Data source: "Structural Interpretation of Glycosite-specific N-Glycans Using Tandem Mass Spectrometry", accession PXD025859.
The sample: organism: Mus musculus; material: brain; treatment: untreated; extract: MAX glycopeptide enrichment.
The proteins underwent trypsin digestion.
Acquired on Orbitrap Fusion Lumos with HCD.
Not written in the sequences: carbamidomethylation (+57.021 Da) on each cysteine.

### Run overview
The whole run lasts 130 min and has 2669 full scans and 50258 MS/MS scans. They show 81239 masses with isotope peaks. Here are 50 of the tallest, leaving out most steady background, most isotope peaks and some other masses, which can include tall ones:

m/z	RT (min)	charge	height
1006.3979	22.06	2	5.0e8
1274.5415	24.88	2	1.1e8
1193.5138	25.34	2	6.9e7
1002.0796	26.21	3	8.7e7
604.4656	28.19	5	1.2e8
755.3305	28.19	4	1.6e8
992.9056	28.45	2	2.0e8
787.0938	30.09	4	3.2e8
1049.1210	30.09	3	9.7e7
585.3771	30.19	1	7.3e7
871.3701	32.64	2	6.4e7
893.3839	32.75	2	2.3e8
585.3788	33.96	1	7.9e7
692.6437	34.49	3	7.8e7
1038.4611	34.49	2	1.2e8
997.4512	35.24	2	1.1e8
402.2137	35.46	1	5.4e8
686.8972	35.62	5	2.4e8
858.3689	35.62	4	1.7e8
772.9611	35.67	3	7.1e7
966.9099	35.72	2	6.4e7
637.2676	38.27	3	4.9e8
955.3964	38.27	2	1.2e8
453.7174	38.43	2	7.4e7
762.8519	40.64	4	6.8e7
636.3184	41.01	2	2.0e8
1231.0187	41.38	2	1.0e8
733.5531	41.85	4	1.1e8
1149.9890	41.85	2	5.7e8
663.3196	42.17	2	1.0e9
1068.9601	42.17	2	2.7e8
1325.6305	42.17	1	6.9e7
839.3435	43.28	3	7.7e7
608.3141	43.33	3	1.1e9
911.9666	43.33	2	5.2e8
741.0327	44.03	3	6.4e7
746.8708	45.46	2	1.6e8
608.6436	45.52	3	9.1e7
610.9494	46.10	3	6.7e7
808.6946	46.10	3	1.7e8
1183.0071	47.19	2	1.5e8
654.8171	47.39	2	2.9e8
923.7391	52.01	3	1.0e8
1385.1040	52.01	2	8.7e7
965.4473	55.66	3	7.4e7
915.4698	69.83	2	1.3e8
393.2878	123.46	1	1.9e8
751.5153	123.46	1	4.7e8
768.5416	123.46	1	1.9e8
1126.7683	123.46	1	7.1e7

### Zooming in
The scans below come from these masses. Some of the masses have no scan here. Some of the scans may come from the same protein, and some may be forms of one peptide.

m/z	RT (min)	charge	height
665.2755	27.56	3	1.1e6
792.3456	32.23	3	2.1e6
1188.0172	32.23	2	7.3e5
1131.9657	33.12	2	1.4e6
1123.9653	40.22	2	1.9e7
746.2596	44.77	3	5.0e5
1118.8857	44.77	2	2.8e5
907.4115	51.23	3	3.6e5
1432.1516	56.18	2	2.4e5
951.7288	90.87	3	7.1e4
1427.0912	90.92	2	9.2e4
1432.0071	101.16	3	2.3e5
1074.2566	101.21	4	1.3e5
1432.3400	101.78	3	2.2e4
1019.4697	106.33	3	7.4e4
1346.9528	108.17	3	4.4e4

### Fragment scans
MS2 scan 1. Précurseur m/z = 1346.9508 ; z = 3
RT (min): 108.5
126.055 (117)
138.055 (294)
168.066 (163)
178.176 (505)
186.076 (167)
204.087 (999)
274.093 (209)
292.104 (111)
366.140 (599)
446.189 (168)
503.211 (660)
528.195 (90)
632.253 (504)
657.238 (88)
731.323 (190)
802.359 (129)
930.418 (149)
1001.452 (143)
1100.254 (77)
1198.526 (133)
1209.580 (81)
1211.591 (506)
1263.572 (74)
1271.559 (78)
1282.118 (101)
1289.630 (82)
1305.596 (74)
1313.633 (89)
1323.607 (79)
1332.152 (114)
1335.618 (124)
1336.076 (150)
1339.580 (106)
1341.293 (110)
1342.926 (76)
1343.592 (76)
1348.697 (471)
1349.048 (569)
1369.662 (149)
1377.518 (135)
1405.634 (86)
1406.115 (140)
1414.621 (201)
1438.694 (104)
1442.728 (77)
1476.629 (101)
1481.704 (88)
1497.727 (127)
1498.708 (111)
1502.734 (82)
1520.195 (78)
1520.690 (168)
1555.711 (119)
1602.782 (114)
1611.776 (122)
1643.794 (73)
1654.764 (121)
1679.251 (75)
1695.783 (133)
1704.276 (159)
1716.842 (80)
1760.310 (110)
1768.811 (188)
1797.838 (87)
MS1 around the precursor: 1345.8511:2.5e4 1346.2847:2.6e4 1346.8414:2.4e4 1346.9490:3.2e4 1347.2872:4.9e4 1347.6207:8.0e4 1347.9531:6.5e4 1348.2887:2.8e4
Fragment assignments:
446.189,y4
503.211,y5 +G
632.253,y6 +E
731.323,y7 +V
802.359,y8 +A
930.418,y9 +Q
1001.452,y10 +A
1211.591,y12 +PL
1369.662,y14 +GT
1497.727,y15 +Q
1282.118,y24 2+
1271.559,b22 2+
1414.621,b25 2+ +QGT
1654.764,b30 2+
1704.276,b31 2+ +V
1768.811,b32 2+ +E
1406.115,b25-NH3 2+
1695.783,b31-NH3 2+
1760.310,b32-NH3 2+
Leading candidate: EMQENDASMQNVVFDYLHATAFQGTPLAQAVEGPSEN
Match probability: 0.90
Protein: Cytochrome b-c1 complex subunit 1, mitochondrial (Uqcrc1, Q9CZ13)

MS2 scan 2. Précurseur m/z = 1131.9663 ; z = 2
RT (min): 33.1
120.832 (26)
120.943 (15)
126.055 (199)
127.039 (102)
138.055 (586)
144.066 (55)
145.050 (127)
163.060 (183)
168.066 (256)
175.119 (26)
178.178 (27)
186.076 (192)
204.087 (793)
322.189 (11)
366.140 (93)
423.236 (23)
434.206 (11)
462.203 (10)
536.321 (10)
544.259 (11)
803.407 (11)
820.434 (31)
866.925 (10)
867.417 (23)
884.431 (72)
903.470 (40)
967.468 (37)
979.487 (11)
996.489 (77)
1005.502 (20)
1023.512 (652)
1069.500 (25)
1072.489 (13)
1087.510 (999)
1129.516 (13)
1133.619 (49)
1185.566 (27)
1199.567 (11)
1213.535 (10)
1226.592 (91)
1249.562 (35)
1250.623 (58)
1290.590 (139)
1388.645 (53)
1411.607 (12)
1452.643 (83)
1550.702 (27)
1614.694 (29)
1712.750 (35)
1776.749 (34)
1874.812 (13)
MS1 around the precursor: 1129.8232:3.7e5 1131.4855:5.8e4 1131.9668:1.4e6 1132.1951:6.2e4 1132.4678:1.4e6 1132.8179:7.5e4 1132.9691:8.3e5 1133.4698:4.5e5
Fragment assignments:
175.119,y1 +R
322.189,y2 +F
423.236,y3 +T
536.321,y4 +I
462.203,b4
434.206,a4
138.055,HexNAc fragment oxonium
144.066,HexNAc fragment oxonium
168.066,HexNAc-2H2O oxonium
186.076,HexNAc-H2O oxonium
204.087,HexNAc oxonium
366.140,HexHexNAc oxonium
544.259,Y1 2+
884.431,Y0
1087.510,Y1
1290.590,Y2
1452.643,Y3
1614.694,Y4
1776.749,Y5
Leading candidate: M(+15.99)SNITFR, glycosylated (about 1378 Da of glycan, composition uncertain)
Match probability: 0.90
Protein: Prenylcysteine oxidase 1 (Pcyox1, Q9CQF9)

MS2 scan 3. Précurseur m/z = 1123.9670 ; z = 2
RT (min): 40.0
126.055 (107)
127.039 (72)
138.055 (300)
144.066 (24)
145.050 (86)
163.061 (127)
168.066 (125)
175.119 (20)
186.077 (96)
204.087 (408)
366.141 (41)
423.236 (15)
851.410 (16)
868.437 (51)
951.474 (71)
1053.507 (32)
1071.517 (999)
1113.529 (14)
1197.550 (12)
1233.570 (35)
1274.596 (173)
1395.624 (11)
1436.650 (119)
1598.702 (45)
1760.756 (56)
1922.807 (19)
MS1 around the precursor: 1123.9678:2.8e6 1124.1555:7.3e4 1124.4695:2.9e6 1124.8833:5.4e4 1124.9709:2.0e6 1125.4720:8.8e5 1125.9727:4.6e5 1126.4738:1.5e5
Fragment assignments:
175.119,y1 +R
423.236,y3 +TF
138.055,HexNAc fragment oxonium
144.066,HexNAc fragment oxonium
168.066,HexNAc-2H2O oxonium
186.077,HexNAc-H2O oxonium
204.087,HexNAc oxonium
366.141,HexHexNAc oxonium
868.437,Y0
1071.517,Y1
1274.596,Y2
1436.650,Y3
1598.702,Y4
1760.756,Y5
Leading candidate: MSNITFR, glycosylated (about 1378 Da of glycan, composition uncertain)
Match probability: 0.90
Protein: Prenylcysteine oxidase 1 (Pcyox1, Q9CQF9)

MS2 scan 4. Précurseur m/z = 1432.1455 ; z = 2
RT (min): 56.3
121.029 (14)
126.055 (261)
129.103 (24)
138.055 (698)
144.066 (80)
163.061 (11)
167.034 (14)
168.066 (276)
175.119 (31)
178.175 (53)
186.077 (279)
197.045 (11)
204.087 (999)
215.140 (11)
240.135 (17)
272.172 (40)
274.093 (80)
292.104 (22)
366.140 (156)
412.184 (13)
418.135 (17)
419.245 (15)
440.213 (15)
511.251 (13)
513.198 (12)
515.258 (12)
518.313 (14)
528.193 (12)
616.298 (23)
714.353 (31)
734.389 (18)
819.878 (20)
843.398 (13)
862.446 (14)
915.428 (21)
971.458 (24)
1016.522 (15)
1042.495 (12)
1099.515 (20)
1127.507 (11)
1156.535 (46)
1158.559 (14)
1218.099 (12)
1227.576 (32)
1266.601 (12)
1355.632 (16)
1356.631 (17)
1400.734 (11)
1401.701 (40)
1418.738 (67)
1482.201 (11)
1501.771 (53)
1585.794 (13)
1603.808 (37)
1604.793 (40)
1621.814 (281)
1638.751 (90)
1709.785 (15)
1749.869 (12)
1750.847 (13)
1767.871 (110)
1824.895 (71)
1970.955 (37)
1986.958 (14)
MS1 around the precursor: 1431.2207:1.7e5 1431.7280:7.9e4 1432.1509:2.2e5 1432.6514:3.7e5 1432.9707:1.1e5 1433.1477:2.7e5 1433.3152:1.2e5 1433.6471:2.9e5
Fragment assignments:
175.119,y1 +R
419.245,y3 +ML
518.313,y4 +V
734.389,y6 +SE
862.446,y7 +Q
215.140,a2
138.055,HexNAc fragment oxonium
144.066,HexNAc fragment oxonium
168.066,HexNAc-2H2O oxonium
186.077,HexNAc-H2O oxonium
204.087,HexNAc oxonium
366.140,HexHexNAc oxonium
528.193,Hex2HexNAc oxonium
1418.738,Y0
1621.814,Y1
1767.871,Y1+Fuc
1824.895,Y2
1970.955,Y2+Fuc
1986.958,Y3
Leading candidate: ELLSNQSEVMLR, glycosylated (about 1445 Da of glycan, composition uncertain)
Match probability: 0.90
Protein: BTB/POZ domain-containing protein 17 (Btbd17, Q9DB72)

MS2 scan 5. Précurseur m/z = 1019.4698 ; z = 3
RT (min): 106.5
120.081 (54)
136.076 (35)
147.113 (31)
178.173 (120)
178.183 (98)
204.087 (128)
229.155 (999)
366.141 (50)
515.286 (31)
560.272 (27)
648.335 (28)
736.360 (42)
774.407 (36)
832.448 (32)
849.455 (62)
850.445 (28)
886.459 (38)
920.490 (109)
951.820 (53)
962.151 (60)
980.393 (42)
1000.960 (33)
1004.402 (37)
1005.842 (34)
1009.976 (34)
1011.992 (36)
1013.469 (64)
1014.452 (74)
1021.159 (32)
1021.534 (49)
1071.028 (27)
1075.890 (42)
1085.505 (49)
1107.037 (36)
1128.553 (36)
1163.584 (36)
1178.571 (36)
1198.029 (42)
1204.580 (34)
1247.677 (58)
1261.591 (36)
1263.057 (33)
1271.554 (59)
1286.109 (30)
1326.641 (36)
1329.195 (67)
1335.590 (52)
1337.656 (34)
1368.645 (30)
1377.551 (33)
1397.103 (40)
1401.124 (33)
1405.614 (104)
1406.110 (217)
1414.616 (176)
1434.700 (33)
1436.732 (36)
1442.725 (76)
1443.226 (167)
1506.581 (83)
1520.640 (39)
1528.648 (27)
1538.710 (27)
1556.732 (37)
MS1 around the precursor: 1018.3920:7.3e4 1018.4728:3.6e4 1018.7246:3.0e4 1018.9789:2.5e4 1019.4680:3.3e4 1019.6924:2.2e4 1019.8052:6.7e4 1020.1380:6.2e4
Fragment assignments:
229.155,y2 +PL
515.286,y5 +QGT
1377.551,b12
1198.029,b21 2+
1271.554,b22 2+ +F
1335.590,b23 2+ +Q
1414.616,b25 2+ +GT
1204.580,y22-NH3 2+
1261.591,y23-NH3 2+
1263.057,b22-NH3 2+
1405.614,b25-H2O 2+
1406.110,b25-NH3 2+
1013.469,precursor-H2O 3+
120.081,imm. F
136.076,imm. Y
Leading candidate: EMQENDASMQNVVFDYLHATAFQGTPL
Match probability: 0.50
Protein: Cytochrome b-c1 complex subunit 1, mitochondrial (Uqcrc1, Q9CZ13), if the peptide is right

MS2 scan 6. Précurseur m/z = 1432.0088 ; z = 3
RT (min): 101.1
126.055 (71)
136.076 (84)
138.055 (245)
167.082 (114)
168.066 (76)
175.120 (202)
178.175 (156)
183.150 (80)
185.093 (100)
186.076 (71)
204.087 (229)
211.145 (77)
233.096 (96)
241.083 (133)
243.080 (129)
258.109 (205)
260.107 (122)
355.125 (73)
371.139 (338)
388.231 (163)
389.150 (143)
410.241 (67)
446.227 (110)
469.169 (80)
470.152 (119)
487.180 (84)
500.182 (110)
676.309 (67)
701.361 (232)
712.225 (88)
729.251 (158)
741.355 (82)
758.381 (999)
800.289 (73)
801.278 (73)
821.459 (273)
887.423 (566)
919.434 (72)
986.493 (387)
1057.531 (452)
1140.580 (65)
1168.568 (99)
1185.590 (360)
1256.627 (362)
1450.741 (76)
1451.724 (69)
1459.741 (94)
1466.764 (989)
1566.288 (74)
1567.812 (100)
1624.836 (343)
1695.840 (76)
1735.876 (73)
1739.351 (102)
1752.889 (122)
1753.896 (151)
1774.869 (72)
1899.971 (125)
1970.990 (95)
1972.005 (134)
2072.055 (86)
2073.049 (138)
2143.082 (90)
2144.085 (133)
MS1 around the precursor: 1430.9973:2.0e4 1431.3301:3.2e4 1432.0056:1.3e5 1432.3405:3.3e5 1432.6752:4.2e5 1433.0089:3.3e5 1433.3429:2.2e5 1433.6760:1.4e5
Relative to scan 1, the neutral mass is about 255.17 Da heavier. Moved by the same mass: scan 1's y4 to 701.361 (y6 here), y5 to 758.381 (y7 here), y6 to 887.423 (y8 here), y7 to 986.493 (y9 here), y8 to 1057.531 (y10 here).
Fragment assignments:
175.120,y1 +R
388.231,y3 +NV
701.361,y6 +PSE
758.381,y7 +G
887.423,y8 +E
986.493,y9 +V
1057.531,y10 +A
1185.590,y11 +Q
1256.627,y12 +A
1466.764,y14 +PL
1567.812,y15 +T
1624.836,y16 +G
1752.889,y17 +Q
1899.971,y18 +F
1970.990,y19 +A
2072.055,y20 +T
2143.082,y21 +A
1140.580,y22 2+ +H
389.150,b3 +EMQ
741.355,y7-NH3
1168.568,y11-NH3
1735.876,y17-NH3
243.080,b2-H2O
371.139,b3-H2O
500.182,b4-H2O
729.251,b6-H2O
800.289,b7-H2O
801.278,b7-NH3
233.096,a2
167.082,int PS-H2O
183.150,int PL-CO
185.093,int PS
211.145,int PL
258.109,int QE
260.107,int MQ
410.241,int PLAQ
487.180,int QEND
136.076,imm. Y
1753.896,y17 isotope
1972.005,y19 isotope
2073.049,y20 isotope
2144.085,y21 isotope
Leading candidate: EMQENDASMQNVVFDYLHATAFQGTPLAQAVEGPSENVR
Match probability: 0.98
Protein: Cytochrome b-c1 complex subunit 1, mitochondrial (Uqcrc1, Q9CZ13)

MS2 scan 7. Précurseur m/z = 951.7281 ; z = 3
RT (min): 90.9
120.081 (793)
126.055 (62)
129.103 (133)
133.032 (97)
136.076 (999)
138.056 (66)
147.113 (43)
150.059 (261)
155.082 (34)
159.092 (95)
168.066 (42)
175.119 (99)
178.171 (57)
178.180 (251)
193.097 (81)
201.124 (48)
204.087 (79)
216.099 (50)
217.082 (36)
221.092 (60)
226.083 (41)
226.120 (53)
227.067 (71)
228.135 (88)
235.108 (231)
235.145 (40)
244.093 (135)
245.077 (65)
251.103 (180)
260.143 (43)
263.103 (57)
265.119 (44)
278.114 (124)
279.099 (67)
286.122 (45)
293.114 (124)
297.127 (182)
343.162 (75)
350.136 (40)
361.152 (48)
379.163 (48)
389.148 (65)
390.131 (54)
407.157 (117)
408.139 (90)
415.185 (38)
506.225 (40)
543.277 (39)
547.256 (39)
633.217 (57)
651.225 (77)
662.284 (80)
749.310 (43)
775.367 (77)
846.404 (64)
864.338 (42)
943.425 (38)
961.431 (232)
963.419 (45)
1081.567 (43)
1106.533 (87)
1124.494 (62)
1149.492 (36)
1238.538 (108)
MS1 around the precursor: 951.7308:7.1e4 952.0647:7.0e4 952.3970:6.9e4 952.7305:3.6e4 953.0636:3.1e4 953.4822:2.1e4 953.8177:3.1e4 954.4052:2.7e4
Fragment assignments:
150.059,y1 +M
297.127,y2 +F
547.256,b5
662.284,b6 +D
775.367,b7 +L
846.404,b8 +A
961.431,b9 +D
1124.494,b10 +Y
1238.538,b12 +GG
155.082,b2-H2O
286.122,b3-H2O
943.425,b9-H2O
193.097,int YG-CO
216.099,int QD-CO
217.082,int ED-CO
221.092,int YG
227.067,int ED-H2O
228.135,int VQ
235.108,int DF-CO
244.093,int QD
245.077,int ED
251.103,int DY-CO
260.143,int MK
263.103,int DF
265.119,int YE-CO
278.114,int YGG
279.099,int DY
293.114,int YE
343.162,int VQD
350.136,int ADY
390.131,int DYE-H2O
407.157,int QDY
408.139,int DYE
415.185,int DDLA
506.225,int YVQD
120.081,imm. F
136.076,imm. Y
Leading candidate: ATMKDDLADYGGYEGGYVQDYEDFM
Match probability: 0.90
Protein: Eukaryotic translation initiation factor 3 subunit J-A (Eif3j1, Q3UGC7) (or a close relative)

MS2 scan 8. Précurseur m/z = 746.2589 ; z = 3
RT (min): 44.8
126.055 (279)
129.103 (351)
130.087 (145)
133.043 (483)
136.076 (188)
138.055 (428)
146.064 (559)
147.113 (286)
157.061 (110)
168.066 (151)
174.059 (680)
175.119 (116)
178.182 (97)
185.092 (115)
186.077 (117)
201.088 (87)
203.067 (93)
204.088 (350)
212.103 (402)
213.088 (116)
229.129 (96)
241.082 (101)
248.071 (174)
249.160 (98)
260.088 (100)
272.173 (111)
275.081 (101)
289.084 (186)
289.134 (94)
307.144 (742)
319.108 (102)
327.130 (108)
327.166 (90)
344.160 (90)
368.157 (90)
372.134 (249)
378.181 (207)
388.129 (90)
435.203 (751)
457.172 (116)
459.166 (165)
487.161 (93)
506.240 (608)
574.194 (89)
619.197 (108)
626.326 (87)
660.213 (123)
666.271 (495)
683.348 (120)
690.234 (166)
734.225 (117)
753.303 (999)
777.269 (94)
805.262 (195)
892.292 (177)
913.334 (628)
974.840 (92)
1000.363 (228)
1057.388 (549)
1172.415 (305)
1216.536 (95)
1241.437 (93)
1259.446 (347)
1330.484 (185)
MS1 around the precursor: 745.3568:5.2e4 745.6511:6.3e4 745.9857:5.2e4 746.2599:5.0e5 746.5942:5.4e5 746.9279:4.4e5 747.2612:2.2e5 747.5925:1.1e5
Fragment assignments:
147.113,y1 +K
307.144,y2 +C
378.181,y3 +A
435.203,y4 +G
506.240,y5 +A
666.271,y6 +C
753.303,y7 +S
913.334,y8 +C
457.172,y8 2+
1000.363,y9 +S
1057.388,y10 +G
1172.415,y11 +D
1259.446,y12 +S
1330.484,y13 +A
974.840,y18 2+
174.059,b1 +(+42.01)-M
289.084,b2 +D
660.213,b5 +PNC
129.103,y1-H2O
130.087,y1-NH3
289.134,y2-H2O
1241.437,y12-H2O
146.064,a1
185.092,int DP-CO
203.067,int SD
212.103,int PN
213.088,int DP
248.071,int CS
260.088,int SDG
275.081,int NC
319.108,int SCA
327.130,int DPN
372.134,int PNC
459.166,int PNCS
487.161,int DPNC
619.197,int PNCSC
690.234,int PNCSCA
133.043,imm. C(cam)
Leading candidate: (+42.01)-MDPNCSCASDGSCSCAGACK
Match probability: 0.99
Protein: Metallothionein-2 (Mt2, P02798)

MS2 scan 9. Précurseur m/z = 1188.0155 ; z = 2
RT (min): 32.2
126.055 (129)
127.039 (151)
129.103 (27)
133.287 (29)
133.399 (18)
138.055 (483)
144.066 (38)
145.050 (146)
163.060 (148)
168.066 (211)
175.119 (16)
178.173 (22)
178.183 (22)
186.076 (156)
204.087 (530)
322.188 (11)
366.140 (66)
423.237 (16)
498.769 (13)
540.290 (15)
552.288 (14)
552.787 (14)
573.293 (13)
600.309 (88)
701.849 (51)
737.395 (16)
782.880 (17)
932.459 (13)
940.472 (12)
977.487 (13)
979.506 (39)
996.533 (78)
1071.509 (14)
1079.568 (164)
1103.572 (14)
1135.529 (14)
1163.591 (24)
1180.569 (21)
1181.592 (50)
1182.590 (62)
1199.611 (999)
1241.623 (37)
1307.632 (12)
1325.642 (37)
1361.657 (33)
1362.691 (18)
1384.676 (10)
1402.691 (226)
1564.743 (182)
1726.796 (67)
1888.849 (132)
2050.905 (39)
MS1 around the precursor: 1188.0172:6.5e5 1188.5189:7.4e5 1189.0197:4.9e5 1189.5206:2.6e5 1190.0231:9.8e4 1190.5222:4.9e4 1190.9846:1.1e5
Fragment assignments:
175.119,y1 +R
322.188,y2 +F
423.237,y3 +T
737.395,y6 +SNI
138.055,HexNAc fragment oxonium
144.066,HexNAc fragment oxonium
168.066,HexNAc-2H2O oxonium
186.076,HexNAc-H2O oxonium
204.087,HexNAc oxonium
366.140,HexHexNAc oxonium
498.769,Y0 2+
600.309,Y1 2+
701.849,Y2 2+
782.880,Y3 2+
996.533,Y0
1199.611,Y1
1402.691,Y2
1564.743,Y3
1726.796,Y4
1888.849,Y5
Leading candidate: KMSNITFR plus an N-glycan near 1378 Da; its composition is open
Match probability: 0.90
Protein: Prenylcysteine oxidase 1 (Pcyox1, Q9CQF9)

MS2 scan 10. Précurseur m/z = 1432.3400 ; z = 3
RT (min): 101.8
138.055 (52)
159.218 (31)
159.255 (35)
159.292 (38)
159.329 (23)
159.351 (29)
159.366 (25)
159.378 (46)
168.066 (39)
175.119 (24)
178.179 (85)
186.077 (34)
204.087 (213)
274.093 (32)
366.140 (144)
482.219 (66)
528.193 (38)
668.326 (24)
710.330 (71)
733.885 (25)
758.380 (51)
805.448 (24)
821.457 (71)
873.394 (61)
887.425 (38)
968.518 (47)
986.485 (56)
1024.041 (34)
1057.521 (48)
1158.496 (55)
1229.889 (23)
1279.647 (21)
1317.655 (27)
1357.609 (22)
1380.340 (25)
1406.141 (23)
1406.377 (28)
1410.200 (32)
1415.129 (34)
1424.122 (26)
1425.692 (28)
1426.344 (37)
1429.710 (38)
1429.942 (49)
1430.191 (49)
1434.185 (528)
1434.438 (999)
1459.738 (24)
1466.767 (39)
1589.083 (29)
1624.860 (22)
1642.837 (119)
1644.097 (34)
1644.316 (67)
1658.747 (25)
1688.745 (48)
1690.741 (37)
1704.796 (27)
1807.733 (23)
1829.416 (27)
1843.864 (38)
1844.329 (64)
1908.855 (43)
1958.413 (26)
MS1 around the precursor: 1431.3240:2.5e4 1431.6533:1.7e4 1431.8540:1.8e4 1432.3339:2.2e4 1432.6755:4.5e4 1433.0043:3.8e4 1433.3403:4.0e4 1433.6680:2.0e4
Fragment assignments:
175.119,y1 +R
758.380,y7
887.425,y8 +E
986.485,y9 +V
1057.521,y10 +A
1466.767,y14
733.885,y14 2+
1624.860,y16 +GT
1410.200,y26 2+
1459.738,y27 2+ +V
1415.129,b25 2+
1704.796,b31 2+
1426.344,precursor-H2O 3+
Leading candidate: EMQENDASMQNVVFDYLHATAFQ(+0.98)GTPLAQAVEGPSENVR
Match probability: 0.30
Runners-up: EMQENDASMQNVVFDYLHATAFQGTPLAQAVEGPSENVR picked at isotope +1, 0.15
Deamidation and a 13C precursor both add about 1 Da.
Protein: Cytochrome b-c1 complex subunit 1, mitochondrial (Uqcrc1, Q9CZ13), if the peptide is right

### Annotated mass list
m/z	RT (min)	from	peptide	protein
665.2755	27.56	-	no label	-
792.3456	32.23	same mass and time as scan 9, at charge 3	KMSNITFR plus an N-glycan near 1378 Da; its composition is open	Pcyox1
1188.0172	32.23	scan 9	KMSNITFR plus an N-glycan near 1378 Da; its composition is open	Pcyox1
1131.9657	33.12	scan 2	M(+15.99)SNITFR carrying about 1378 Da of N-glycan of unsettled composition	Pcyox1
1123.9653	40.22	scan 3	MSNITFR with an N-glycan of about 1378 Da, composition not settled	Pcyox1
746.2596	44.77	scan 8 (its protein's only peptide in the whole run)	(+42.01)-MDPNCSCASDGSCSCAGACK	Mt2 (rests on one peptide)
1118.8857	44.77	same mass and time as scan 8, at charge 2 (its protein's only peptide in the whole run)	(+42.01)-MDPNCSCASDGSCSCAGACK	Mt2 (rests on one peptide)
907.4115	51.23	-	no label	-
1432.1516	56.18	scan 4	ELLSNQSEVMLR carrying about 1445 Da of N-glycan of unsettled composition	Btbd17
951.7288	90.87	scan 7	ATMKDDLADYGGYEGGYVQDYEDFM	Eif3j1 (or a close relative)
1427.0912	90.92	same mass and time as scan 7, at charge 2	ATMKDDLADYGGYEGGYVQDYEDFM	Eif3j1 (or a close relative)
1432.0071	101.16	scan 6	EMQENDASMQNVVFDYLHATAFQGTPLAQAVEGPSENVR	Uqcrc1
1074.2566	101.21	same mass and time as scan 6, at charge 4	EMQENDASMQNVVFDYLHATAFQGTPLAQAVEGPSENVR	Uqcrc1
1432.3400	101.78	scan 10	EMQENDASMQNVVFDYLHATAFQ(+0.98)GTPLAQAVEGPSENVR (only a guess)	Uqcrc1, if the peptide is right
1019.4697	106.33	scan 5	EMQENDASMQNVVFDYLHATAFQGTPL (only a guess)	Uqcrc1, if the peptide is right
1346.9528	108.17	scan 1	EMQENDASMQNVVFDYLHATAFQGTPLAQAVEGPSEN	Uqcrc1

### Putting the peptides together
- Scans 1 and 6: 2 peptides of Cytochrome b-c1 complex subunit 1, mitochondrial (Uqcrc1, Q9CZ13). These scans cover residues 171-209 of its 480 residues. Scans 5 and 10 may belong here too.
- Scans 2, 3 and 9: 2 peptides of Prenylcysteine oxidase 1 (Pcyox1, Q9CQF9). These scans cover residues 320-327 of its 505 residues.